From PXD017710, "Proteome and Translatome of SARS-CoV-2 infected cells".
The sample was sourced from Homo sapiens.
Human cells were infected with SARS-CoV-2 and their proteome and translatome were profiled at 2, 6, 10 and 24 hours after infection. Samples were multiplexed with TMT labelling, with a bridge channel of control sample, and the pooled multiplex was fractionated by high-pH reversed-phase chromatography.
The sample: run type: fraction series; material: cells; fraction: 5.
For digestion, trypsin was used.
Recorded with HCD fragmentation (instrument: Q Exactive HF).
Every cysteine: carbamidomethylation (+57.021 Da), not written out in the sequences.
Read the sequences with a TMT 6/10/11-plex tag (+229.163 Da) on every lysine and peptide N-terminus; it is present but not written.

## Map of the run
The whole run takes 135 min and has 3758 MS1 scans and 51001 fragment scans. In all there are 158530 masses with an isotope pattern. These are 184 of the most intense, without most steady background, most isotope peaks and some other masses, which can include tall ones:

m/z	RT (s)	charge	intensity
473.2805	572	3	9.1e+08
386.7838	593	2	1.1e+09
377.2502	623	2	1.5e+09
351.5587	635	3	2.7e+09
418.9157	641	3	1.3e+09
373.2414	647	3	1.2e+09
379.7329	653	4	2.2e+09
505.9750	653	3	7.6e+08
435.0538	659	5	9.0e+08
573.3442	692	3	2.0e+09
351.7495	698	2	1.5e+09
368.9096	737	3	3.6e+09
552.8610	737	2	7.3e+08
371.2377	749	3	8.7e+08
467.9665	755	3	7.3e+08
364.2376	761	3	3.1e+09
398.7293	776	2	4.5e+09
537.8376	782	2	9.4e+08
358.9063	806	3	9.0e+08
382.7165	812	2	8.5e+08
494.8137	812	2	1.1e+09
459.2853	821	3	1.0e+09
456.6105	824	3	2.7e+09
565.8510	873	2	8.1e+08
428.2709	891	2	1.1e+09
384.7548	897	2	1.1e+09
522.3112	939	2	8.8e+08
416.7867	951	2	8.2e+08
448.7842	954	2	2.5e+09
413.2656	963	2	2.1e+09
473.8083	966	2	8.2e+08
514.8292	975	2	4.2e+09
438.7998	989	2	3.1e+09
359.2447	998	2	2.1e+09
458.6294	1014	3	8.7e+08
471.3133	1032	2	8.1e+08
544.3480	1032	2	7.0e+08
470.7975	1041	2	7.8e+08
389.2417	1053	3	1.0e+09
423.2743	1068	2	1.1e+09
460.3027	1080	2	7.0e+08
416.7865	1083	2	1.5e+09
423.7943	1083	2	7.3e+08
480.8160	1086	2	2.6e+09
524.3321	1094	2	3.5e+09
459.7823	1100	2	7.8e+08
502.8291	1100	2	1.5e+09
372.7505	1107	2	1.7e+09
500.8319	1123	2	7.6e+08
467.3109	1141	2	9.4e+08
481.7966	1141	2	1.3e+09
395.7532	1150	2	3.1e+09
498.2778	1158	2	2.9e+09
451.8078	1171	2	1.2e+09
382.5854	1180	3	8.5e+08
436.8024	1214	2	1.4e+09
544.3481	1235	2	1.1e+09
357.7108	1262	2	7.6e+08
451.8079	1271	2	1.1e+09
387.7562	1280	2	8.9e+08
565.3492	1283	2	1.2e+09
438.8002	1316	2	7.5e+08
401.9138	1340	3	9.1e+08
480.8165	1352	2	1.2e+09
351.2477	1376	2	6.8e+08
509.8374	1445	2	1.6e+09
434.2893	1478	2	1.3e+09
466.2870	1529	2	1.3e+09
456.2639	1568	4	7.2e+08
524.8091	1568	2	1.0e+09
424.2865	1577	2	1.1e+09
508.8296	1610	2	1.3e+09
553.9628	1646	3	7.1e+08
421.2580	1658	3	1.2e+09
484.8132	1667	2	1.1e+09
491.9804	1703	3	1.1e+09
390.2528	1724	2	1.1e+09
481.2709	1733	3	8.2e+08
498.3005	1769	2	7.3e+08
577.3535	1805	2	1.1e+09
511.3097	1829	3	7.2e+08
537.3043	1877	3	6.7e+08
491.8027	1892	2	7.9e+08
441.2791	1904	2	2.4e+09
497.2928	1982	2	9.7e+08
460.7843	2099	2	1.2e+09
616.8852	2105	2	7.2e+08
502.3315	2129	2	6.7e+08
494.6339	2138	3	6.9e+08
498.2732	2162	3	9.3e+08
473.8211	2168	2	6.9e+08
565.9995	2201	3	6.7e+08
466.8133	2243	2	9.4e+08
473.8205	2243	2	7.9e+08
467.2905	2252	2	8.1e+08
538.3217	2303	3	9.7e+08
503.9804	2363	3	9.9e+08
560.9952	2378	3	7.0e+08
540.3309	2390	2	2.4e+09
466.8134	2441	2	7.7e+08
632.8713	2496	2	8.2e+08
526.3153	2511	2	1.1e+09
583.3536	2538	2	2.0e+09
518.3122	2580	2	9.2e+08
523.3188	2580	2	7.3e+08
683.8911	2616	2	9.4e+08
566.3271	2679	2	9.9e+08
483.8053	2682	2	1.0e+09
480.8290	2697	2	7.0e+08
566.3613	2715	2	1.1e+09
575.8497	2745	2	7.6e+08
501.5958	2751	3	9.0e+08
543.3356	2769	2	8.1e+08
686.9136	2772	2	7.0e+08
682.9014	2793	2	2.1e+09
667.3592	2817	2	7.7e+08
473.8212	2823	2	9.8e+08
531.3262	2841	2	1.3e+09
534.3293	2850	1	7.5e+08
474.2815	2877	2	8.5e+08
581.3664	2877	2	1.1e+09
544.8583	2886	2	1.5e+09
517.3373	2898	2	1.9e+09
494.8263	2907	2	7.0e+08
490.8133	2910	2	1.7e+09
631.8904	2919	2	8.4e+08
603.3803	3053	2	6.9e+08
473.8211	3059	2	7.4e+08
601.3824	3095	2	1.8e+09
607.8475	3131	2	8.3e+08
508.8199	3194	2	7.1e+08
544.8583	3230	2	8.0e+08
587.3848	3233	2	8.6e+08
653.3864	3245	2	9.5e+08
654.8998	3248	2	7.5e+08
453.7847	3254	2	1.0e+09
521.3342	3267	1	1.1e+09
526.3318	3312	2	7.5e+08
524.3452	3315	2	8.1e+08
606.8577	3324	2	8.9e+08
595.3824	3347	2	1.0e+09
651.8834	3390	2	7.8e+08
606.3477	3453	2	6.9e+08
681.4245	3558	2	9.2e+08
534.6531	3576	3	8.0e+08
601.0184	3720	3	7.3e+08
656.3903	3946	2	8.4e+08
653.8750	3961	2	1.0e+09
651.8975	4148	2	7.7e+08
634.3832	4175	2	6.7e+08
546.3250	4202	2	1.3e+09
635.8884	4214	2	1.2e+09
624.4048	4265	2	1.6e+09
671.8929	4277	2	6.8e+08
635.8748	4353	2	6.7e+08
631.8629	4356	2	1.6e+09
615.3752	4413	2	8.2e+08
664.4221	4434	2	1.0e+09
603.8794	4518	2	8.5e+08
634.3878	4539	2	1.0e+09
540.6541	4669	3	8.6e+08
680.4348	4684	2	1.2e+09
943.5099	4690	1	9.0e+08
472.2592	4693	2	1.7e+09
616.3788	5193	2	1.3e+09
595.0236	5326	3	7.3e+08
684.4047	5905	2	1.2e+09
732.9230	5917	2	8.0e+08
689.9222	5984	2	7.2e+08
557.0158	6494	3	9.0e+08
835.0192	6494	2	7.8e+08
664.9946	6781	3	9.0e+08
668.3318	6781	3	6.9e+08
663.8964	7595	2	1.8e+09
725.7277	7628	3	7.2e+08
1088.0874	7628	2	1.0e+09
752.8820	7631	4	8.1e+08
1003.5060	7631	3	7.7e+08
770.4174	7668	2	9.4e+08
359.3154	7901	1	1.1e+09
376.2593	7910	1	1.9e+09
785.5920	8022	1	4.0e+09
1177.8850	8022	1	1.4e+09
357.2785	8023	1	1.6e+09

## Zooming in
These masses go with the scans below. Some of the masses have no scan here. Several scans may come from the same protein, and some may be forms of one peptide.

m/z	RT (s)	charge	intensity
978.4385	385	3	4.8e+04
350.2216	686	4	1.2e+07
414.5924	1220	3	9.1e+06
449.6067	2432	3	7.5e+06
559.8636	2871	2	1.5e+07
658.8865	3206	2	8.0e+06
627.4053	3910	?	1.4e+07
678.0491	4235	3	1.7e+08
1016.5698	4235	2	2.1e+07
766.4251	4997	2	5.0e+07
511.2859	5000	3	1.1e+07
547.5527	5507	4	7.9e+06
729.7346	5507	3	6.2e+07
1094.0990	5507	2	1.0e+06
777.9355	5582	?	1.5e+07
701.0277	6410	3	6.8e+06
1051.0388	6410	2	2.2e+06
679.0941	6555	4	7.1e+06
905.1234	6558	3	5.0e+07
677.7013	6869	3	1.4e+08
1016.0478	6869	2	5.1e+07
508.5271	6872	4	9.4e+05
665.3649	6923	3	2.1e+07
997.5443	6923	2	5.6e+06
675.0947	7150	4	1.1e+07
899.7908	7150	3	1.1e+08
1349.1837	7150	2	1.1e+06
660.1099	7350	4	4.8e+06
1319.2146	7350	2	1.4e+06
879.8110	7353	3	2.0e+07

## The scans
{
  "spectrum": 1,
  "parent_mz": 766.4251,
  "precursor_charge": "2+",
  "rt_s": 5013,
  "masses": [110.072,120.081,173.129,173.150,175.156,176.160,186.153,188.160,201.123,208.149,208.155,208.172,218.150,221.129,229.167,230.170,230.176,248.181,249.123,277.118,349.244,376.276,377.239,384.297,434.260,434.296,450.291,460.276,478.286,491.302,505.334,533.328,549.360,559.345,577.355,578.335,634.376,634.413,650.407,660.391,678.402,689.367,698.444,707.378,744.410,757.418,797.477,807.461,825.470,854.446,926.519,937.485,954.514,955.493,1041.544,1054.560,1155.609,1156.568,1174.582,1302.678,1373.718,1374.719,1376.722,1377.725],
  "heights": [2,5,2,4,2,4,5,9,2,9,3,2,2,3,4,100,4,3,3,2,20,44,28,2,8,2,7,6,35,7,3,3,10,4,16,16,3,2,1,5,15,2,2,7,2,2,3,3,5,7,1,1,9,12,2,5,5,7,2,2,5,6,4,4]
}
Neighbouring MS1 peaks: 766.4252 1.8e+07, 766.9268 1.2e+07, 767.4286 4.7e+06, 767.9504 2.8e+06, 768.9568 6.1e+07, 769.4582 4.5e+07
Likeliest peptide: FTVTFESDK
Posterior probability: 99%
Peak annotations: {"120.08": "Imm-F", "173.13": "int(TV-28)", "201.12": "int(TV)", "221.13": "int(TF-28)", "230.17": "tag ion", "249.12": "int(TF)", "277.12": "int(FE)", "349.24": "a1", "376.28": "y1", "377.24": "b1", "450.29": "a2", "460.28": "b2-18", "478.29": "b2", "491.30": "y2", "549.36": "a3", "559.35": "b3-18", "577.36": "b3", "578.34": "y3", "650.41": "a4", "660.39": "b4-18", "678.40": "b4", "689.37": "y4-18", "707.38": "y4", "757.42": "parent-18^2+", "797.48": "a5", "807.46": "b5-18", "825.47": "b5", "854.45": "y5", "926.52": "a6", "937.49": "y6-18", "954.51": "b6", "955.49": "y6", "1041.54": "b7", "1054.56": "y7", "1155.61": "y8", "1156.57": "b8"}

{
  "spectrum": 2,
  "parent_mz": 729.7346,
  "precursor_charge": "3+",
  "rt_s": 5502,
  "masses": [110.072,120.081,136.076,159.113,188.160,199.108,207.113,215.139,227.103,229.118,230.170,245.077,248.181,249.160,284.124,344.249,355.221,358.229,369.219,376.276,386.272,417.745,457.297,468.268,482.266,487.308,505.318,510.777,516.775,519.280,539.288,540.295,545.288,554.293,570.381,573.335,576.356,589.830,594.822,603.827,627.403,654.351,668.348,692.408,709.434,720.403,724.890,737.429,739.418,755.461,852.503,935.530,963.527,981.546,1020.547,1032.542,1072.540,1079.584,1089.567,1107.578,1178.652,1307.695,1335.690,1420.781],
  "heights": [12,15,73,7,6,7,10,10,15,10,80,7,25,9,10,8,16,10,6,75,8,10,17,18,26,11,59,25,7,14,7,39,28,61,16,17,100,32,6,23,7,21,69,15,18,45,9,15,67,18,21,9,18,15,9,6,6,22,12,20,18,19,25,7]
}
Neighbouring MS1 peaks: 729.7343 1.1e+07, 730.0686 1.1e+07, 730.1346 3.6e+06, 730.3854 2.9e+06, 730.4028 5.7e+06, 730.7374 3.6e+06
Likeliest peptide: RFGFPEGSVELYAEK
Posterior probability: 99%
Peak annotations: {"120.08": "Imm-F", "136.08": "Imm-Y", "199.11": "int(PE-28)", "227.10": "int(PE)", "229.12": "int(VE)", "230.17": "tag ion", "284.12": "int(PEG)", "369.22": "b4^2+", "376.28": "y1", "386.27": "b1", "417.75": "b5^2+", "482.27": "b6^2+", "487.31": "y2-18", "505.32": "y2", "510.78": "b7^2+", "545.29": "b8-18^2+", "554.29": "b8^2+", "573.34": "b3-17", "576.36": "y3", "594.82": "b9-18^2+", "603.83": "b9^2+", "668.35": "b10^2+", "709.43": "a4", "720.40": "b4-17", "724.89": "b11^2+", "737.43": "b4", "739.42": "y4", "852.50": "y5", "935.53": "a6", "963.53": "b6", "981.55": "y6", "1020.55": "b7", "1079.58": "a8", "1089.57": "b8-18", "1107.58": "b8", "1307.70": "a10", "1335.69": "b10"}

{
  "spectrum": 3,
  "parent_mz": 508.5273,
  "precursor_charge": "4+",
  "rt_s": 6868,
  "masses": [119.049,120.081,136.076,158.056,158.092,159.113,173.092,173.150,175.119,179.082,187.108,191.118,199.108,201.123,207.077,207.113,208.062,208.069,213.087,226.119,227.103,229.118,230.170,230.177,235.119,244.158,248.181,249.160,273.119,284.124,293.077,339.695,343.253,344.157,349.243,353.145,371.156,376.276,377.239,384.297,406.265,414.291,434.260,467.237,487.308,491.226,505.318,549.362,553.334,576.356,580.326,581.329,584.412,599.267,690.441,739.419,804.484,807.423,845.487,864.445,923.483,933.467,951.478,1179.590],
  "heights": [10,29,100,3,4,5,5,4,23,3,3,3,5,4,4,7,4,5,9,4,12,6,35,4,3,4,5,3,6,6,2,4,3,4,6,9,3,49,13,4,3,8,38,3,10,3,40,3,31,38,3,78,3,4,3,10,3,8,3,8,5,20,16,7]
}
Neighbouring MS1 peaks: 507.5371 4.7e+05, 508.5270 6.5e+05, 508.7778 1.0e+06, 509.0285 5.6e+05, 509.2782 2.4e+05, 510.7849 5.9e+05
Relative to scan 2, this peptide measures about 156.10 Da lighter. Shared peaks include scan 2's y1, y2, y3 and y4. Shifted by that mass: scan 2's b4 to 581.33 (b3 here), b6 to 807.42 (b5 here), b7 to 864.45 (b6 here), b8 to 951.48 (b7 here), b10 to 1179.59 (b9 here).
Likeliest peptide: FGFPEGSVELYAEK
Posterior probability: 99%
Peak annotations: {"120.08": "Imm-F", "136.08": "Imm-Y", "159.11": "int(SV-28)", "187.11": "int(SV)", "199.11": "int(PE-28)", "201.12": "int(VE-28)", "227.10": "int(PE)", "229.12": "int(VE)", "230.17": "tag ion", "244.16": "y2-18^2+", "284.12": "int(PEG)", "349.24": "a1", "371.16": "int(PEGS)", "376.28": "y1", "377.24": "b1", "406.27": "a2", "434.26": "b2", "487.31": "y2-18", "505.32": "y2", "553.33": "a3", "576.36": "y3", "581.33": "b3", "599.27": "int(PEGSVE)", "739.42": "y4", "807.42": "b5", "864.45": "b6", "923.48": "a7", "933.47": "b7-18", "951.48": "b7", "1179.59": "b9"}

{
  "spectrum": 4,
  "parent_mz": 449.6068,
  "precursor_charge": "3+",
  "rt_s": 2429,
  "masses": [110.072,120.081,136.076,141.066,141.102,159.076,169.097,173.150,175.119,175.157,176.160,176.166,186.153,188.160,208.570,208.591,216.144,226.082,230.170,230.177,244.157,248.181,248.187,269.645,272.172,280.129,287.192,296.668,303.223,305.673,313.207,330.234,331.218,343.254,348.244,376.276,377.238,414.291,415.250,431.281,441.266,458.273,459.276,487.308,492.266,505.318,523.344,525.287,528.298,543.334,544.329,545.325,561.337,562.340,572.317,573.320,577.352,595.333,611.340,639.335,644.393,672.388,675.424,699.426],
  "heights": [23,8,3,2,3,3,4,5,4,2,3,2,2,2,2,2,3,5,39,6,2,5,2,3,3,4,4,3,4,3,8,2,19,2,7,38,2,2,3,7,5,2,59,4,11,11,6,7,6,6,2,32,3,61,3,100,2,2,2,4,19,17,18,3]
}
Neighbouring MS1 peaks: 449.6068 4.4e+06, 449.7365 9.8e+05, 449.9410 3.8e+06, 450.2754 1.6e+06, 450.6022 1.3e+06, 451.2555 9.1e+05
Likeliest peptide: TQNVLGEK
Posterior probability: 99%
Peak annotations: {"230.17": "tag ion", "244.16": "y2-18^2+", "303.22": "a1", "331.22": "b1", "376.28": "y1", "431.28": "a2", "441.27": "b2-18", "459.28": "b2", "487.31": "y2-18", "505.32": "y2", "544.33": "y3-18", "545.33": "a3", "562.34": "y3", "573.32": "b3", "644.39": "a4", "672.39": "b4", "675.42": "y4"}

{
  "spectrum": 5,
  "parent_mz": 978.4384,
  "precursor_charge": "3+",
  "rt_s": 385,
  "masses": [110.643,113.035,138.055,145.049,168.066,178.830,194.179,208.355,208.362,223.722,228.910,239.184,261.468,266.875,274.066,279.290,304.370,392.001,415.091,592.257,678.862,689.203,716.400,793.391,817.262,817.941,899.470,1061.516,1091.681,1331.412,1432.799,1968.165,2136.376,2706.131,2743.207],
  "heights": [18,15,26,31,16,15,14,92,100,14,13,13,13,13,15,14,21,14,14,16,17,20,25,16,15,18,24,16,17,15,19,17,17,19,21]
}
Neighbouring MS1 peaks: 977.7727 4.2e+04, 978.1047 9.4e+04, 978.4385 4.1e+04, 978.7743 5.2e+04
Likeliest peptide: no confident match

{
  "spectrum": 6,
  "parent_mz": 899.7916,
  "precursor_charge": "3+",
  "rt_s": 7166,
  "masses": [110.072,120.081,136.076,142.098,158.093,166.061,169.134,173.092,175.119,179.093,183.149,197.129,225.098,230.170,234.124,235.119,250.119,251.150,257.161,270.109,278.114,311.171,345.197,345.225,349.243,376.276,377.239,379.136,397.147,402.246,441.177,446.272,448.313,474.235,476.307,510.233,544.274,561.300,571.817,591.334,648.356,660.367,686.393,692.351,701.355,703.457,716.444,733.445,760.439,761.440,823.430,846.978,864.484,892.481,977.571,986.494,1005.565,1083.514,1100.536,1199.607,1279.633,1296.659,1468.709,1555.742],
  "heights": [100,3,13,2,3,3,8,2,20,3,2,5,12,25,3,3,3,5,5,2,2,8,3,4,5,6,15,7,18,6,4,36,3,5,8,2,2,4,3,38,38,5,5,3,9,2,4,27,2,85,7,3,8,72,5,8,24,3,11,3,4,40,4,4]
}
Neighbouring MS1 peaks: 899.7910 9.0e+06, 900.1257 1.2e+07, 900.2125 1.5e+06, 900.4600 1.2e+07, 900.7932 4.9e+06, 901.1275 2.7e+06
Likeliest peptide: FVDGLMIHSGDPVNYYVDTAVR
Posterior probability: 99%
Peak annotations: {"110.07": "Imm-H", "120.08": "Imm-F", "136.08": "Imm-Y", "158.09": "y1-17", "169.13": "int(PV-28)", "173.09": "int(TA)", "175.12": "y1", "197.13": "int(PV)", "225.10": "int(HS)", "230.17": "tag ion", "250.12": "int(NY-28)", "251.15": "int(IH)", "257.16": "y2-17", "270.11": "int(GDP)", "278.11": "int(NY)", "311.17": "int(PVN)", "345.23": "y3", "349.24": "a1", "377.24": "b1", "397.15": "int(HSGD)", "441.18": "int(NYY)", "446.27": "y4", "448.31": "a2", "474.24": "int(PVNY)", "476.31": "b2", "544.27": "y5-17", "561.30": "y5", "571.82": "b8^2+", "591.33": "b3", "648.36": "b4", "660.37": "y6", "692.35": "b11-18^2+", "701.36": "b11^2+", "733.45": "a5", "761.44": "b5", "823.43": "y7", "864.48": "a6", "892.48": "b6", "977.57": "a7", "986.49": "y8", "1005.57": "b7", "1083.51": "y9-17", "1100.54": "y9", "1199.61": "y10", "1279.63": "y11-17", "1296.66": "y11", "1468.71": "y13", "1555.74": "y14"}

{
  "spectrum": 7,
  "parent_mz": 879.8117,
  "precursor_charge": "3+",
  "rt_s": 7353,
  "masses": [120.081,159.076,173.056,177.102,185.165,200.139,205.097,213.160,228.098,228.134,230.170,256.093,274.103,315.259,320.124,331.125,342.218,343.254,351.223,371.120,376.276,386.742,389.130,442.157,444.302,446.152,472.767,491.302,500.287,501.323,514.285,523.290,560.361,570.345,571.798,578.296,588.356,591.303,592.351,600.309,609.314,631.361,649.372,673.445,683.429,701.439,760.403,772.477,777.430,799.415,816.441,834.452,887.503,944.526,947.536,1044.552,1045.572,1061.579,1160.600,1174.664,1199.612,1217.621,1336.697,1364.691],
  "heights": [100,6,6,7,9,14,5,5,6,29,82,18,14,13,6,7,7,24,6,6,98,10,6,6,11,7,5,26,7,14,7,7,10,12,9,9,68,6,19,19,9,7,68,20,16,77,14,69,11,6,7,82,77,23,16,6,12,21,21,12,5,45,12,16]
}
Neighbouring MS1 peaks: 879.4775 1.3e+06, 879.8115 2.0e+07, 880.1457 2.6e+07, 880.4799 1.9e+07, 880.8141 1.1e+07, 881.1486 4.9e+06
Likeliest peptide: ITGSIADGTDGFVINLGQGTDK
Posterior probability: 99%
Peak annotations: {"120.08": "Imm-F", "159.08": "int(TG)", "173.06": "int(DG)", "177.10": "int(GF-28)", "185.17": "int(VI-28)", "200.14": "int(IN-28)", "205.10": "int(GF)", "213.16": "int(VI)", "228.13": "int(IN)", "230.17": "tag ion", "256.09": "int(DGT-18)", "274.10": "int(DGT)", "315.26": "a1", "320.12": "int(DGF)", "331.13": "int(GTDG)", "343.25": "b1", "376.28": "y1", "389.13": "int(DGTD)", "444.30": "b2", "491.30": "y2", "501.32": "b3", "560.36": "a4", "570.35": "b4-18", "588.36": "b4", "592.35": "y3", "631.36": "y4-18", "649.37": "y4", "673.45": "a5", "683.43": "b5-18", "701.44": "b5", "760.40": "y5-17", "772.48": "b6", "777.43": "y5", "816.44": "y6-18", "834.45": "y6", "887.50": "b7", "944.53": "b8", "947.54": "y7", "1044.55": "y8-17", "1045.57": "b9", "1061.58": "y8", "1160.60": "b10", "1174.66": "y9", "1199.61": "b11-18", "1217.62": "b11", "1336.70": "a12", "1364.69": "b12"}

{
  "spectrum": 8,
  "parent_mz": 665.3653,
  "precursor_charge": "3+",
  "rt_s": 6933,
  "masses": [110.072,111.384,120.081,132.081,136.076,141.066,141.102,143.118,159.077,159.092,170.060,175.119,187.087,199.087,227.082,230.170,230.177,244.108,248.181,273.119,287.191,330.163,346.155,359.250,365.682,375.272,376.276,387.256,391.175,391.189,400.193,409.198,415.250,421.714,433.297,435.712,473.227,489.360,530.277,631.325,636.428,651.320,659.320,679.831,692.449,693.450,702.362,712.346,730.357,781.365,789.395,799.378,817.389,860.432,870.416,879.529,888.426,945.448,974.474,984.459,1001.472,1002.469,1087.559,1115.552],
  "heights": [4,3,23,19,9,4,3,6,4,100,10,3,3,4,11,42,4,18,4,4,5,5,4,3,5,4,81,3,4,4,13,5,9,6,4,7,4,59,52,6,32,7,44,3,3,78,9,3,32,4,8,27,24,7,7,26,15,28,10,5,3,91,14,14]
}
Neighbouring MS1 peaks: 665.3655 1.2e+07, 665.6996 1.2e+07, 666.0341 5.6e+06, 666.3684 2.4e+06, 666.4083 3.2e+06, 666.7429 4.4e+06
Likeliest peptide: GQDEASAGGIWGFIK
Posterior probability: 99%
Peak annotations: {"120.08": "Imm-F", "141.07": "int(AS-18)", "159.08": "int(AS)", "159.09": "Imm-W", "230.17": "tag ion", "244.11": "int(WG)", "273.12": "int(SAGG)", "287.19": "b1", "359.25": "y1-17", "376.28": "y1", "387.26": "a2", "391.18": "int(WGF)", "415.25": "b2", "489.36": "y2", "530.28": "b3", "631.33": "a4", "636.43": "y3", "659.32": "b4", "693.45": "y4", "702.36": "a5", "712.35": "b5-18", "730.36": "b5", "789.40": "a6", "799.38": "b6-18", "817.39": "b6", "860.43": "a7", "870.42": "b7-18", "879.53": "y5", "888.43": "b7", "945.45": "b8", "974.47": "a9", "984.46": "b9-18", "1002.47": "b9", "1087.56": "a10", "1115.55": "b10"}

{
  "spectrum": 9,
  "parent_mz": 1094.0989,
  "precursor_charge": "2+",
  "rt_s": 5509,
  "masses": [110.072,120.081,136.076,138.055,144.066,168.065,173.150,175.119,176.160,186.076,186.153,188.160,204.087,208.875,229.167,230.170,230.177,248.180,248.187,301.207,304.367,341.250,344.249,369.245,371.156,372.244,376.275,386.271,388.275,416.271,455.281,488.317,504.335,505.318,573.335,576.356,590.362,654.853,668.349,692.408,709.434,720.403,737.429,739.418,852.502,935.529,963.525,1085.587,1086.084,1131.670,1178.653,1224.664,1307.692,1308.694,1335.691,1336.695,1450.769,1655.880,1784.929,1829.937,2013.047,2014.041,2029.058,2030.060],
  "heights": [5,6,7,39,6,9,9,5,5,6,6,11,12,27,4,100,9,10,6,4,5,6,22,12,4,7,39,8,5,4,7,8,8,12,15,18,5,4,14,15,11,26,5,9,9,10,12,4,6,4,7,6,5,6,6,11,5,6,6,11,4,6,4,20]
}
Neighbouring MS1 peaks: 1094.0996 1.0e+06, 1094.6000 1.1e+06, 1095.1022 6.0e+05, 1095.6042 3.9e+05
The same neutral mass as scan 2, in a different charge state and at about the same time. Recurring here: scan 2's b6, b10, b10^2+, y1, y2, y3, y4 and y5.
Likeliest peptide: RFGFPEGSVELYAEK
Posterior probability: 99%
Peak annotations: {"120.08": "Imm-F", "136.08": "Imm-Y", "230.17": "tag ion", "371.16": "int(PEGS)", "376.28": "y1", "386.27": "b1", "505.32": "y2", "573.34": "b3-17", "576.36": "y3", "590.36": "b3", "668.35": "b10^2+", "709.43": "a4", "720.40": "b4-17", "737.43": "b4", "739.42": "y4", "852.50": "y5", "935.53": "a6", "963.53": "b6", "1085.59": "parent-17^2+", "1086.08": "parent-17^2+ iso1", "1224.66": "y9", "1307.69": "a10", "1308.69": "a10 iso1", "1335.69": "b10", "1336.70": "y10-17", "1450.77": "y11"}

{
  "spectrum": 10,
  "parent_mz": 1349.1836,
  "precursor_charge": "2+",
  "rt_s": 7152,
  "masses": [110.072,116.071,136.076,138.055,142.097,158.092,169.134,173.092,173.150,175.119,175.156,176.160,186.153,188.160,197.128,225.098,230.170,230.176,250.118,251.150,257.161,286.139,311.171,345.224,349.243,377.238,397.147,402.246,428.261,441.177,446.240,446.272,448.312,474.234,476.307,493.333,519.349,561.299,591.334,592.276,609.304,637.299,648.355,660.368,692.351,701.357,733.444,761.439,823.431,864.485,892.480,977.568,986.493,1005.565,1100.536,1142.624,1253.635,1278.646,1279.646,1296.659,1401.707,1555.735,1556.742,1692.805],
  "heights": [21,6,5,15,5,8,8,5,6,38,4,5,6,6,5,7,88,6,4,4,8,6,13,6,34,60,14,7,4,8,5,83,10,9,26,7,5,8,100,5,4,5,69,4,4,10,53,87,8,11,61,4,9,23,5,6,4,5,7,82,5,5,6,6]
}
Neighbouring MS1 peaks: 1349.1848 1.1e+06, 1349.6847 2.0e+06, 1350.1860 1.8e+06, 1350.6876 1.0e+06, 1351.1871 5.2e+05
The same neutral mass as scan 6, at another charge and at about the same time. The peaks in common include scan 6's y4, y5, y6, y7, y8, y9, y11 and y14.
Likeliest peptide: FVDGLMIHSGDPVNYYVDTAVR
Posterior probability: 99%
Peak annotations: {"110.07": "Imm-H", "136.08": "Imm-Y", "158.09": "y1-17", "169.13": "int(PV-28)", "173.09": "int(TA)", "175.12": "y1", "197.13": "int(PV)", "225.10": "int(HS)", "230.17": "tag ion", "251.15": "int(IH)", "257.16": "y2-17", "286.14": "int(DGL)", "311.17": "int(PVN)", "345.22": "y3", "349.24": "a1", "377.24": "b1", "397.15": "int(HSGD)", "428.26": "y4-18", "441.18": "int(NYY)", "446.27": "y4", "448.31": "a2", "474.23": "int(PVNY)", "476.31": "b2", "561.30": "y5", "591.33": "b3", "637.30": "int(PVNYY)", "648.36": "b4", "660.37": "y6", "692.35": "b11-18^2+", "701.36": "b11^2+", "733.44": "a5", "761.44": "b5", "823.43": "y7", "864.49": "a6", "892.48": "b6", "977.57": "a7", "986.49": "y8", "1005.57": "b7", "1100.54": "y9", "1142.62": "b8", "1278.65": "y11-18", "1296.66": "y11", "1401.71": "b11", "1555.74": "y14", "1556.74": "y14 iso1", "1692.81": "y15"}

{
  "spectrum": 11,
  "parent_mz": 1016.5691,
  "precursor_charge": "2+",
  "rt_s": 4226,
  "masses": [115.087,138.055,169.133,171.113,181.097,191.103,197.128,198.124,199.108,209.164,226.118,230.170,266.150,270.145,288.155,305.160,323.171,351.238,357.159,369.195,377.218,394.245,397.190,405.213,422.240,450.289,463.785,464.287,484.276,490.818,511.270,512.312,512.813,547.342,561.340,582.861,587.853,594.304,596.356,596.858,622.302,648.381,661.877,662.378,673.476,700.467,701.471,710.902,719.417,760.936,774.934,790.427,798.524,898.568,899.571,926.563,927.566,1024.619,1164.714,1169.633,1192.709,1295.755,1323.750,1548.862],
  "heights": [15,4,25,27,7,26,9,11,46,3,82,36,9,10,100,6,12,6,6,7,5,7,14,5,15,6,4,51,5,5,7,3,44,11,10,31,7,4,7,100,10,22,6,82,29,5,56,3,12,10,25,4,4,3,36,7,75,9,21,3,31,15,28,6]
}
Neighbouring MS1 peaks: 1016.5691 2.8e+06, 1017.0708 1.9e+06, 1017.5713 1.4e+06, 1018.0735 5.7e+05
Likeliest peptide: GGKPEPPAMPQPVPTA
Posterior probability: 99%
Peak annotations: {"169.13": "int(PV-28)", "171.11": "int(PT-28)", "181.10": "int(PT-18)", "191.10": "y2", "197.13": "int(PV)", "198.12": "int(PQ-28)", "199.11": "int(PT)", "226.12": "int(PQ)", "230.17": "tag ion", "266.15": "int(PPA)", "270.15": "y3-18", "288.16": "y3", "323.17": "int(PQP)", "357.16": "int(MPQ)", "397.19": "int(PPAM)", "422.24": "int(PQPV)", "484.28": "y5", "587.85": "b8-18^2+", "596.86": "b8^2+", "622.30": "int(PPAMPQ)", "662.38": "b9^2+", "673.48": "a3", "701.47": "b3", "710.90": "b10^2+", "774.93": "b11^2+", "798.52": "b4", "899.57": "a5", "927.57": "b5", "1024.62": "b6", "1164.71": "a8", "1192.71": "b8", "1295.76": "a9", "1323.75": "b9", "1548.86": "b11"}

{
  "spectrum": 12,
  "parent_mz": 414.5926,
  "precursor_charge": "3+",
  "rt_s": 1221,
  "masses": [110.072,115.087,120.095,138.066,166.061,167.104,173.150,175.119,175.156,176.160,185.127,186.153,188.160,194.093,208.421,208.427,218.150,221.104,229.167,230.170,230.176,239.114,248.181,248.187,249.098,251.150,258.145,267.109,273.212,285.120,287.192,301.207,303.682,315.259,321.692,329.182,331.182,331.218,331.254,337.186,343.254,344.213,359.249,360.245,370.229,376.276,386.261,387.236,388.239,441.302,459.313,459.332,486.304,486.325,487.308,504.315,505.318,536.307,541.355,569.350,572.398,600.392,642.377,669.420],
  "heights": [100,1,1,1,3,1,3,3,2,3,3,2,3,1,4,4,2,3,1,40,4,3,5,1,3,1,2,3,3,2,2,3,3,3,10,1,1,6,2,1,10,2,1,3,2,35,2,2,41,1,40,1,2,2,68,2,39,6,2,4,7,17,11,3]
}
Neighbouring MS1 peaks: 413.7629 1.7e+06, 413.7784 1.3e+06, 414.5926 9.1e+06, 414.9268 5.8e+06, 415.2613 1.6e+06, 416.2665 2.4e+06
Likeliest peptide: TGVIHEK
Posterior probability: 99%
Peak annotations: {"110.07": "Imm-H", "230.17": "tag ion", "239.11": "int(HE-28)", "249.10": "int(HE-18)", "251.15": "int(IH)", "267.11": "int(HE)", "321.69": "y3^2+", "331.22": "b1", "359.25": "y1-17", "360.25": "a2", "370.23": "b2-18", "376.28": "y1", "388.24": "b2", "459.31": "a3", "487.31": "b3", "505.32": "y2", "572.40": "a4", "600.39": "b4", "642.38": "y3"}

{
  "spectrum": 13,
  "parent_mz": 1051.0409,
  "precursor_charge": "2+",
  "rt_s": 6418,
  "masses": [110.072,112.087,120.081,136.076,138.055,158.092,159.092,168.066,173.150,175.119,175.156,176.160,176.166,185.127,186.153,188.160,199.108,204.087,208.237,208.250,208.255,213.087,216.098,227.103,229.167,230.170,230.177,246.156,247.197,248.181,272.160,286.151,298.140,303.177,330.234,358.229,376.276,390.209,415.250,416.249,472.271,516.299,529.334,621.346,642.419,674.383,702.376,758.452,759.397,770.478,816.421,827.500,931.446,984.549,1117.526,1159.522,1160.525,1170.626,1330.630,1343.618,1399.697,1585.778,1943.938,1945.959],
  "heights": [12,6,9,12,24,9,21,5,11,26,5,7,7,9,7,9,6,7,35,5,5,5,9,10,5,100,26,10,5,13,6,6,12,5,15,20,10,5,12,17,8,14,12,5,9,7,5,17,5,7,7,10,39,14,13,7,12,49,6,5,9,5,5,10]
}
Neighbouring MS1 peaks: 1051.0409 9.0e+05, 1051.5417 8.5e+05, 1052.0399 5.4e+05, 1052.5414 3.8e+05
Likeliest peptide: QGTWGGDWPEALAISQR
Posterior probability: 99%
Peak annotations: {"112.09": "Imm-R-17", "158.09": "y1-17", "159.09": "Imm-W", "175.12": "y1", "230.17": "tag ion", "272.16": "int(AIS)", "286.15": "y2-17", "298.14": "int(PEA)", "303.18": "y2", "330.23": "a1", "358.23": "b1", "390.21": "y3", "415.25": "b2", "516.30": "b3", "674.38": "a4", "702.38": "b4", "758.45": "y7", "759.40": "b5", "816.42": "b6", "931.45": "b7", "984.55": "y9", "1117.53": "b8", "1170.63": "y10", "1343.62": "b10", "1399.70": "y13", "1585.78": "y14"}

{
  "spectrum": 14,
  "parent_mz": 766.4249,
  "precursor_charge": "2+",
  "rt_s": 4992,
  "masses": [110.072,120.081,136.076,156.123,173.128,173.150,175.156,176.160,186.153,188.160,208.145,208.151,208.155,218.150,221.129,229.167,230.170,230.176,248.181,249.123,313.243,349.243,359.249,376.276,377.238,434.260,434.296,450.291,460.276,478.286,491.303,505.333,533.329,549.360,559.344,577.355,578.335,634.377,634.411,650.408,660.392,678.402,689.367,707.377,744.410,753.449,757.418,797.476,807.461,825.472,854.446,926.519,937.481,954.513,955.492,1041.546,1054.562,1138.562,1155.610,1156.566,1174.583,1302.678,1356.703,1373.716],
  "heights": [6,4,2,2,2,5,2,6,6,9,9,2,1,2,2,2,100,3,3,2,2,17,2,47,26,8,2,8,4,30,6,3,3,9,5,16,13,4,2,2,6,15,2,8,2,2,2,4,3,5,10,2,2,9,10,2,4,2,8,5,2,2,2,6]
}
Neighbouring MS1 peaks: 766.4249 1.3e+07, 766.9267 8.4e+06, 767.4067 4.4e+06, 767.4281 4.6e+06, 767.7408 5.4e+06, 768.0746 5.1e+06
Same precursor as scan 1 and at about the same time. The peaks in common include that scan's y1, y2, y3, y4, y5, y6, y7 and y8.
Likeliest peptide: FTVTFESDK
Posterior probability: 99%
Peak annotations: {"120.08": "Imm-F", "221.13": "int(TF-28)", "230.17": "tag ion", "249.12": "int(TF)", "349.24": "a1", "359.25": "y1-17", "376.28": "y1", "377.24": "b1", "450.29": "a2", "460.28": "b2-18", "478.29": "b2", "491.30": "y2", "549.36": "a3", "559.34": "b3-18", "577.36": "b3", "578.34": "y3", "650.41": "a4", "660.39": "b4-18", "678.40": "b4", "689.37": "y4-18", "707.38": "y4", "757.42": "parent-18^2+", "797.48": "a5", "807.46": "b5-18", "825.47": "b5", "854.45": "y5", "926.52": "a6", "937.48": "y6-18", "954.51": "b6", "955.49": "y6", "1041.55": "b7", "1054.56": "y7", "1138.56": "b8-18", "1155.61": "y8", "1156.57": "b8"}

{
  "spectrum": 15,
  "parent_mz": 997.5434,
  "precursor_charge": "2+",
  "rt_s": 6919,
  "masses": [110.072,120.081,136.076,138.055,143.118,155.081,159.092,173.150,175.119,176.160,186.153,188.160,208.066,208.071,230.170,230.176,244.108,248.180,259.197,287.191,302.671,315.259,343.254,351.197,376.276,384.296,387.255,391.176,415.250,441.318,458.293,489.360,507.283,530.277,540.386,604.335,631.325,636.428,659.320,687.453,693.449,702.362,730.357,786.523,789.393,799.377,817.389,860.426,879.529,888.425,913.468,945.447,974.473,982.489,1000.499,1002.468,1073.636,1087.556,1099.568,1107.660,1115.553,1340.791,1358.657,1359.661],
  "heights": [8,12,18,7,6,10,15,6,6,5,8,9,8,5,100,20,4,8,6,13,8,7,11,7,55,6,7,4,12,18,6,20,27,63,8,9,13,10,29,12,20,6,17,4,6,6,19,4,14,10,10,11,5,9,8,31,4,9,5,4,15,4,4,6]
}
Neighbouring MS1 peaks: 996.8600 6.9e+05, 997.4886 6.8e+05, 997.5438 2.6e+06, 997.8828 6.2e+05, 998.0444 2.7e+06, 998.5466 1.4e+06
Same neutral mass as scan 8, in a different charge state and at about the same time. The peaks in common include scan 8's b8, b9, b10, y1, y2, y3, y4 and y5.
Likeliest peptide: GQDEASAGGIWGFIK
Posterior probability: 99%
Peak annotations: {"120.08": "Imm-F", "159.09": "Imm-W", "230.17": "tag ion", "244.11": "int(WG)", "259.20": "a1", "287.19": "b1", "376.28": "y1", "387.26": "a2", "391.18": "int(WGF)", "415.25": "b2", "489.36": "y2", "530.28": "b3", "631.33": "a4", "636.43": "y3", "659.32": "b4", "693.45": "y4", "702.36": "a5", "730.36": "b5", "789.39": "a6", "799.38": "b6-18", "817.39": "b6", "860.43": "a7", "879.53": "y5", "888.43": "b7", "945.45": "b8", "974.47": "a9", "1002.47": "b9", "1087.56": "a10", "1115.55": "b10", "1358.66": "b12", "1359.66": "b12 iso1"}

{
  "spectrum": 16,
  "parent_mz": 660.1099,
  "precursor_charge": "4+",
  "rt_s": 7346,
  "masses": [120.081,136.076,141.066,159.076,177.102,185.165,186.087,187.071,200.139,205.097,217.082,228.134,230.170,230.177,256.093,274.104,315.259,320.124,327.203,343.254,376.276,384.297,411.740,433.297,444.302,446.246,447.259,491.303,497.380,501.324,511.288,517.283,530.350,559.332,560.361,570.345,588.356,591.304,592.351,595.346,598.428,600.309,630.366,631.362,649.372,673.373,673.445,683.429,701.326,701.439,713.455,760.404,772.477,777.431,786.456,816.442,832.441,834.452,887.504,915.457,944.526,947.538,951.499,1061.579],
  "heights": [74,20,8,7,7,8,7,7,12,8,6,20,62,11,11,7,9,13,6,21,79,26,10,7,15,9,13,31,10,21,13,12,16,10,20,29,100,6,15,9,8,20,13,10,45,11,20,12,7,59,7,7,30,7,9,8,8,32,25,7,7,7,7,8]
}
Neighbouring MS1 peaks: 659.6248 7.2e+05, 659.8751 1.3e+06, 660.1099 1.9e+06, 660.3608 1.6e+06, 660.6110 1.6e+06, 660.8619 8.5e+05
The same neutral mass as scan 7, in a different charge state and at about the same time. Shared peaks include scan 7's y1, y2, y3, y4, y5, y6, y7 and y8.
Likeliest peptide: ITGSIADGTDGFVINLGQGTDK
Posterior probability: 99%
Peak annotations: {"120.08": "Imm-F", "141.07": "int(TG-18)", "159.08": "int(TG)", "177.10": "int(GF-28)", "186.09": "int(GQ)", "187.07": "int(AD)", "200.14": "int(IN-28)", "205.10": "int(GF)", "217.08": "int(TD)", "228.13": "int(IN)", "230.17": "tag ion", "256.09": "int(DGT-18)", "274.10": "int(DGT)", "315.26": "a1", "320.12": "int(DGF)", "327.20": "int(VIN)", "343.25": "b1", "376.28": "y1", "444.30": "b2", "491.30": "y2", "501.32": "b3", "560.36": "a4", "570.35": "b4-18", "588.36": "b4", "592.35": "y3", "631.36": "y4-18", "649.37": "y4", "673.45": "a5", "683.43": "b5-18", "701.44": "b5", "760.40": "y5-17", "772.48": "b6", "777.43": "y5", "816.44": "y6-18", "834.45": "y6", "887.50": "b7", "944.53": "b8", "947.54": "y7", "1061.58": "y8"}
Likely interfering peptide: EASIYTGITLSEYFR, charge 3, m/z 660.35; its peaks: b3 517.28, b4 630.37, y5 701.33, y7 915.46, b7 951.50

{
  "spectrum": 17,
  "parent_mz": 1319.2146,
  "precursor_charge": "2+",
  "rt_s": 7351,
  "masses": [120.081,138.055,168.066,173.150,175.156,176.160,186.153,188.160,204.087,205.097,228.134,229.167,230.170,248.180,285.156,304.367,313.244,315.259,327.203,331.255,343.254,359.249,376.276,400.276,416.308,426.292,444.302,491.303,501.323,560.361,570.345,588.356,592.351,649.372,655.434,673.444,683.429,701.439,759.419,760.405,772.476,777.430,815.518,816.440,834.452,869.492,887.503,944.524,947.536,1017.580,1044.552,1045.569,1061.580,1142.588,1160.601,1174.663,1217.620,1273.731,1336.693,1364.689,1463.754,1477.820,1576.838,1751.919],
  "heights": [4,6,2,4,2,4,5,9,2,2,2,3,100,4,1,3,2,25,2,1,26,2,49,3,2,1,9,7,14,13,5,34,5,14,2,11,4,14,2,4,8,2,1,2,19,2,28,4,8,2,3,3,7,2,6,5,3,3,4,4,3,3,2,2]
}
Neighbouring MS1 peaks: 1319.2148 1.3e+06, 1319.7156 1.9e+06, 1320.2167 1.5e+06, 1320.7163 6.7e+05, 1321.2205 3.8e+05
Same neutral mass as scan 7, in a different charge state and at about the same time. The peaks in common include scan 7's y2, y3, y4, y5, y6, y7, y8 and y9.
Likeliest peptide: ITGSIADGTDGFVINLGQGTDK
Posterior probability: 99%
Peak annotations: {"120.08": "Imm-F", "205.10": "int(GF)", "228.13": "int(IN)", "230.17": "tag ion", "285.16": "int(NLG)", "315.26": "a1", "327.20": "int(VIN)", "343.25": "b1", "359.25": "y1-17", "376.28": "y1", "416.31": "a2", "426.29": "b2-18", "444.30": "b2", "491.30": "y2", "501.32": "b3", "560.36": "a4", "570.35": "b4-18", "588.36": "b4", "592.35": "y3", "649.37": "y4", "673.44": "a5", "683.43": "b5-18", "701.44": "b5", "759.42": "y5-18", "760.41": "y5-17", "772.48": "b6", "777.43": "y5", "816.44": "y6-18", "834.45": "y6", "869.49": "b7-18", "887.50": "b7", "944.52": "b8", "947.54": "y7", "1017.58": "a9", "1044.55": "y8-17", "1045.57": "b9", "1061.58": "y8", "1142.59": "b10-18", "1160.60": "b10", "1174.66": "y9", "1217.62": "b11", "1273.73": "y10", "1336.69": "a12", "1364.69": "b12", "1463.75": "b13", "1477.82": "y12", "1576.84": "b14"}

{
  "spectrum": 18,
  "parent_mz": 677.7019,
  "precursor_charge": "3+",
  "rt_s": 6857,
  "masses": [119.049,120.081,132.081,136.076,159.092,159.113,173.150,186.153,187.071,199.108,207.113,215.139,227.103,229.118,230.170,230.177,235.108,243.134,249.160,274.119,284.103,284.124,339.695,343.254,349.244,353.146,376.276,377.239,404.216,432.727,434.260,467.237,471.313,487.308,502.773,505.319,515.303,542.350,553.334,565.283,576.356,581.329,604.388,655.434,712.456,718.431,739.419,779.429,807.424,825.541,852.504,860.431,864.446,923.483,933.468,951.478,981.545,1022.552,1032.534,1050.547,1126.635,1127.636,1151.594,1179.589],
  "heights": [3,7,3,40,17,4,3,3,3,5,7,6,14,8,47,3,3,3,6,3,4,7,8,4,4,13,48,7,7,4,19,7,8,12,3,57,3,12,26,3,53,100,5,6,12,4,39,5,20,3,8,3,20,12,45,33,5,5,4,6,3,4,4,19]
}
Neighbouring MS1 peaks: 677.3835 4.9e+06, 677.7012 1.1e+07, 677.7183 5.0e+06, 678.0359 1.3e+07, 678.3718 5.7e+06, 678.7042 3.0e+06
The same neutral mass as scan 3, at another charge and at about the same time. Shared peaks include that scan's b5, b6, b7, b9, y1, y2, y3 and y4.
Likeliest peptide: FGFPEGSVELYAEK
Posterior probability: 99%
Peak annotations: {"120.08": "Imm-F", "136.08": "Imm-Y", "187.07": "int(EG)", "199.11": "int(PE-28)", "207.11": "int(YA-28)", "215.14": "int(EL-28)", "227.10": "int(PE)", "229.12": "int(VE)", "230.17": "tag ion", "235.11": "int(YA)", "243.13": "int(EL)", "284.12": "int(PEG)", "349.24": "a1", "376.28": "y1", "377.24": "b1", "434.26": "b2", "487.31": "y2-18", "505.32": "y2", "553.33": "a3", "576.36": "y3", "581.33": "b3", "739.42": "y4", "779.43": "a5", "807.42": "b5", "852.50": "y5", "864.45": "b6", "923.48": "a7", "933.47": "b7-18", "951.48": "b7", "981.55": "y6", "1022.55": "a8", "1032.53": "b8-18", "1050.55": "b8", "1151.59": "a9", "1179.59": "b9"}
Likely interfering peptide: IQALGLGEDWNVEK, charge 3, m/z 677.38; its peaks: b2 471.31, b3 542.35, y3 604.39, b4 655.43, b5 712.46, y4 718.43, b6 825.54, b9 1126.64

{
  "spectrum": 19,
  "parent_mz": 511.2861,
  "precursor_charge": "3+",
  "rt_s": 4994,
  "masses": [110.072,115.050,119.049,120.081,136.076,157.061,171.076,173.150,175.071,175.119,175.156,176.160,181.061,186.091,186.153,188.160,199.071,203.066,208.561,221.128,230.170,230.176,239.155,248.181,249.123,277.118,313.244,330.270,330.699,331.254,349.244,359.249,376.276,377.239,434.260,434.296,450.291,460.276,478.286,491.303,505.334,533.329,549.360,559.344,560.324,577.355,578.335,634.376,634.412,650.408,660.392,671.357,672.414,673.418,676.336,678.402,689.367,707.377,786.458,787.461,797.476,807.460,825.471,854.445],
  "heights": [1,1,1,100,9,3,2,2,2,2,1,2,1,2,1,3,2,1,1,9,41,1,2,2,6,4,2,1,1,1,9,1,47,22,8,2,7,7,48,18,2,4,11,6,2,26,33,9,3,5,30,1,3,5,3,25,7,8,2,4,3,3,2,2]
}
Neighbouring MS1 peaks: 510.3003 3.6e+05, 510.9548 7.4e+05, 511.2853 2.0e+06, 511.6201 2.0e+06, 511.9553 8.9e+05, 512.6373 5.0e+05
Same neutral mass as scan 1, in a different charge state and at about the same time. The peaks in common include that scan's b3, b4, b5, y1, y2, y3, y4 and y5.
Likeliest peptide: FTVTFESDK
Posterior probability: 99%
Peak annotations: {"120.08": "Imm-F", "175.07": "int(SD-28)", "203.07": "int(SD)", "221.13": "int(TF-28)", "230.17": "tag ion", "249.12": "int(TF)", "277.12": "int(FE)", "349.24": "a1", "359.25": "y1-17", "376.28": "y1", "377.24": "b1", "450.29": "a2", "460.28": "b2-18", "478.29": "b2", "491.30": "y2", "549.36": "a3", "559.34": "b3-18", "560.32": "y3-18", "577.36": "b3", "578.34": "y3", "650.41": "a4", "660.39": "b4-18", "678.40": "b4", "689.37": "y4-18", "707.38": "y4", "797.48": "a5", "807.46": "b5-18", "825.47": "b5", "854.45": "y5"}

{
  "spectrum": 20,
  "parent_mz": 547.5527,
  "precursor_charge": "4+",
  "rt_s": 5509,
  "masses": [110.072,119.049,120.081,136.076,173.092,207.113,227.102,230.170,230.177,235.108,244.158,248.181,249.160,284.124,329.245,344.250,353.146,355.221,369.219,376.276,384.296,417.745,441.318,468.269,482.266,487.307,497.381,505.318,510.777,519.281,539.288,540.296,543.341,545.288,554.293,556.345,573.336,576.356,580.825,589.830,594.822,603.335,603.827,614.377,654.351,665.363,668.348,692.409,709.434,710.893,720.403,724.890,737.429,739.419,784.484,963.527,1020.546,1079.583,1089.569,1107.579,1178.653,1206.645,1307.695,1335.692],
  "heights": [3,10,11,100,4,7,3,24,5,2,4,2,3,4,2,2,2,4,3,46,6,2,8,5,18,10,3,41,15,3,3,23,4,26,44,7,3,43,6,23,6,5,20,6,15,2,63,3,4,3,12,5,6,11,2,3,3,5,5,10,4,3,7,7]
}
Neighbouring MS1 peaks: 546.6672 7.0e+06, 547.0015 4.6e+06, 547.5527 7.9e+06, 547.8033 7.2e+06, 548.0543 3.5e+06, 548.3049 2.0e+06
The same neutral mass as scan 2, at another charge and at about the same time. Recurring here: that scan's b9^2+, b10, b10^2+, b11^2+, y1, y2, y3 and y4.
Likeliest peptide: RFGFPEGSVELYAEK
Posterior probability: 99%
Peak annotations: {"120.08": "Imm-F", "136.08": "Imm-Y", "207.11": "int(YA-28)", "227.10": "int(PE)", "230.17": "tag ion", "235.11": "int(YA)", "244.16": "y2-18^2+", "284.12": "int(PEG)", "369.22": "b4^2+", "376.28": "y1", "417.75": "b5^2+", "482.27": "b6^2+", "487.31": "y2-18", "505.32": "y2", "510.78": "b7^2+", "545.29": "b8-18^2+", "554.29": "b8^2+", "573.34": "b3-17", "576.36": "y3", "594.82": "b9-18^2+", "603.83": "b9^2+", "668.35": "b10^2+", "709.43": "a4", "720.40": "b4-17", "724.89": "b11^2+", "737.43": "b4", "739.42": "y4", "963.53": "b6", "1020.55": "b7", "1079.58": "a8", "1089.57": "b8-18", "1107.58": "b8", "1178.65": "a9", "1206.65": "b9", "1307.70": "a10", "1335.69": "b10"}

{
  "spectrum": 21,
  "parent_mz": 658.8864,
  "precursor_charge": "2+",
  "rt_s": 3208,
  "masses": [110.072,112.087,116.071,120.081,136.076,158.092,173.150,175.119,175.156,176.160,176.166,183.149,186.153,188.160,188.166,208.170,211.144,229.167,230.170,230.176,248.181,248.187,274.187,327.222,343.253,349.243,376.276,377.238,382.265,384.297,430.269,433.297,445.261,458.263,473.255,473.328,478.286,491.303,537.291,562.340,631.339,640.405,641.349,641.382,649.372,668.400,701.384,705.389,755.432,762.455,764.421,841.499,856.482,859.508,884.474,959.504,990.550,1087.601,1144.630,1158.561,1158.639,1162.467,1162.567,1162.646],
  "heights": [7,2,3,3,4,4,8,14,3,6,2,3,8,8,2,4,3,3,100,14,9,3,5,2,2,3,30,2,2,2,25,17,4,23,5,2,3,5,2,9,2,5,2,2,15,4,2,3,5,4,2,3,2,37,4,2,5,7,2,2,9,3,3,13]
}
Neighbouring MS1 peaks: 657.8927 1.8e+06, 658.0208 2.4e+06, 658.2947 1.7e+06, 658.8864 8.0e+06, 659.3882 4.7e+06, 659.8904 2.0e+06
Likeliest peptide: PMPLSEGK
Posterior probability: 99%
Peak annotations: {"230.17": "tag ion", "327.22": "b1", "376.28": "y1", "430.27": "a2", "433.30": "y2", "458.26": "b2", "562.34": "y3", "640.41": "a4", "649.37": "y4", "668.40": "b4", "755.43": "b5", "762.46": "y5", "841.50": "y6-18", "856.48": "a6", "859.51": "y6", "884.47": "b6", "990.55": "y7"}

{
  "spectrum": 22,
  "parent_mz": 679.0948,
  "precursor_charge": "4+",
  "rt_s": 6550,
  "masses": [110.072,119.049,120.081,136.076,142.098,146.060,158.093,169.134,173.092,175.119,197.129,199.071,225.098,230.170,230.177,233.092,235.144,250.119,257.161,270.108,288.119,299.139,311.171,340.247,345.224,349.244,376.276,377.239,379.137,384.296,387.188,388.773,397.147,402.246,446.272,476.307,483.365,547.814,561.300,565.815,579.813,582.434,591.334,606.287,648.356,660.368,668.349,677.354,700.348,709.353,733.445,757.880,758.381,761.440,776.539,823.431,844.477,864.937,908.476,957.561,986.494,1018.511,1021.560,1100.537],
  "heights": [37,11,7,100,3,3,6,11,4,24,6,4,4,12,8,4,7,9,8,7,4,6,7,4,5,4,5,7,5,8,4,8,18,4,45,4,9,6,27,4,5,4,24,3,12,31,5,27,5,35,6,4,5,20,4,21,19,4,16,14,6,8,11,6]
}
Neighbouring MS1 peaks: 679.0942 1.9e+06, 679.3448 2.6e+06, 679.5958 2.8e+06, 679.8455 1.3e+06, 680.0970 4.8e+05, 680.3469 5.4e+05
Compared with scan 6, the neutral mass is about 16.00 Da heavier. Recurring here: that scan's y1, y3, y4, y5, y6, y7, y8 and y9. Moved by the same mass, divided by the ion's charge: that scan's b6 to 908.48, b7 to 1021.56, b8^2+ to 579.81, b11^2+ to 709.35.
Likeliest peptide: FVDGLM[+15.9949]IHSGDPVNYYVDTAVR
Posterior probability: 99%
Peak annotations: {"110.07": "Imm-H", "120.08": "Imm-F", "136.08": "Imm-Y", "158.09": "y1-17", "169.13": "int(PV-28)", "173.09": "int(TA)", "175.12": "y1", "197.13": "int(PV)", "225.10": "int(HS)", "230.17": "tag ion", "257.16": "y2-17", "270.11": "int(GDP)", "288.12": "int(DTA)", "311.17": "int(PVN)", "345.22": "y3", "349.24": "a1", "377.24": "b1", "387.19": "int(VDTA)", "397.15": "int(HSGD)", "446.27": "y4", "476.31": "b2", "561.30": "y5", "579.81": "b8^2+", "591.33": "b3", "648.36": "b4", "660.37": "y6", "700.35": "b11-18^2+", "709.35": "b11^2+", "733.45": "a5", "757.88": "b12^2+", "758.38": "b12^2+ iso1", "761.44": "b5", "823.43": "y7", "844.48": "b6-64", "908.48": "b6", "957.56": "b7-64", "986.49": "y8", "1021.56": "b7", "1100.54": "y9"}

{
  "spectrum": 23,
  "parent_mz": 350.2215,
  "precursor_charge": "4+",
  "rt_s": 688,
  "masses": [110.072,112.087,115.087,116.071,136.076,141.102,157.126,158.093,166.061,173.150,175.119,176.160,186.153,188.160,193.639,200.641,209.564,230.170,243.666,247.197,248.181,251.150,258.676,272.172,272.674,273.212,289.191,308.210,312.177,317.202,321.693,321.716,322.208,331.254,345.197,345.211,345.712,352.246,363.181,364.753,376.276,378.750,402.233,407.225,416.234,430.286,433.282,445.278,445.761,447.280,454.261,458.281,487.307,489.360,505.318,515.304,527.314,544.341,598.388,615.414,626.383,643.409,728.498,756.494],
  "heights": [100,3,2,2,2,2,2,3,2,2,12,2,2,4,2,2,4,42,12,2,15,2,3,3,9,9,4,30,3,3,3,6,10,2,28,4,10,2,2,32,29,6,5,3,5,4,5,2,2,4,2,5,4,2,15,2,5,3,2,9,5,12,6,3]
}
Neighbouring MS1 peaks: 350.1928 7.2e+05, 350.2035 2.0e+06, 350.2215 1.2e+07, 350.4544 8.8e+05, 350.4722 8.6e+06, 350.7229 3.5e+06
Against scan 12, the neutral mass is about 156.10 Da heavier. The peaks in common include that scan's y1, y2 and y3^2+. Shifted by that mass: that scan's b2 to 544.34 (b3 here), b3 to 643.41 (b4 here), b4 to 756.49 (b5 here).
Likeliest peptide: RTGVIHEK
Posterior probability: 99%
Peak annotations: {"110.07": "Imm-H", "112.09": "Imm-R-17", "193.64": "b1^2+", "230.17": "tag ion", "251.15": "int(IH)", "272.67": "b3^2+", "321.69": "y3^2+", "322.21": "b4^2+", "376.28": "y1", "378.75": "b5^2+", "447.28": "b6^2+", "487.31": "y2-18", "505.32": "y2", "527.31": "b3-17", "544.34": "b3", "615.41": "a4", "626.38": "b4-17", "643.41": "b4", "728.50": "a5", "756.49": "b5"}

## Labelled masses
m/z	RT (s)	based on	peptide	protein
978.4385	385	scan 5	unassigned	-
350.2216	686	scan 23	RTGVIHEK	PRRC1
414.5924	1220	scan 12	TGVIHEK	PRRC1
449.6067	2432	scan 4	TQNVLGEK	RPS3
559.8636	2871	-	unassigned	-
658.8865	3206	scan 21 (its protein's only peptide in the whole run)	PMPLSEGK	BCL2L13 (rests on one peptide)
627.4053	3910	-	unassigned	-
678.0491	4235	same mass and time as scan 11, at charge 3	GGKPEPPAMPQPVPTA	RPS3
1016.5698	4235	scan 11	GGKPEPPAMPQPVPTA	RPS3
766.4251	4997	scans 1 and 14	FTVTFESDK	LGALS2
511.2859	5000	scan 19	FTVTFESDK	LGALS2
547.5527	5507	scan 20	RFGFPEGSVELYAEK	RPS3
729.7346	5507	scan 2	RFGFPEGSVELYAEK	RPS3
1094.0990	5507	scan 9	RFGFPEGSVELYAEK	RPS3
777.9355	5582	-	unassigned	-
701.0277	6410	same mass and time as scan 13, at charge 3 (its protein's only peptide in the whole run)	QGTWGGDWPEALAISQR	FCGRT (rests on one peptide)
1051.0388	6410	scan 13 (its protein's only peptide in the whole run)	QGTWGGDWPEALAISQR	FCGRT (rests on one peptide)
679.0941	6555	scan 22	FVDGLM[+15.9949]IHSGDPVNYYVDTAVR	RPS3
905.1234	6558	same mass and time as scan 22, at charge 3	FVDGLM[+15.9949]IHSGDPVNYYVDTAVR	RPS3
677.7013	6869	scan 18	FGFPEGSVELYAEK	RPS3
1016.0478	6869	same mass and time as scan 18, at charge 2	FGFPEGSVELYAEK	RPS3
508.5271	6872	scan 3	FGFPEGSVELYAEK	RPS3
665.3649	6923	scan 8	GQDEASAGGIWGFIK	PRRC1
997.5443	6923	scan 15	GQDEASAGGIWGFIK	PRRC1
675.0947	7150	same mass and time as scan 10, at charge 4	FVDGLMIHSGDPVNYYVDTAVR	RPS3
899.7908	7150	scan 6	FVDGLMIHSGDPVNYYVDTAVR	RPS3
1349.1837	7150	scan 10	FVDGLMIHSGDPVNYYVDTAVR	RPS3
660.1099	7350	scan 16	ITGSIADGTDGFVINLGQGTDK	LGALS2
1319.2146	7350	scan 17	ITGSIADGTDGFVINLGQGTDK	LGALS2
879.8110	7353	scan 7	ITGSIADGTDGFVINLGQGTDK	LGALS2

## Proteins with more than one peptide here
- Scans 1, 7, 14, 16, 17 and 19: 2 peptides of Galectin-2 (LGALS2, P05162). These scans cover residues 20-41 and 84-92 of its 132 residues.
- Scans 2, 3, 4, 6, 9, 10, 11, 18, 20 and 22: 5 peptides of Small ribosomal subunit protein uS3 (RPS3, P23396). These scans cover residues 55-62, 76-90, 152-173 and 228-243 of its 243 residues.
- Scans 8, 12, 15 and 23: 3 peptides of Protein PRRC1 (PRRC1, Q96M27). These scans cover residues 204-218 and 318-325 of its 445 residues.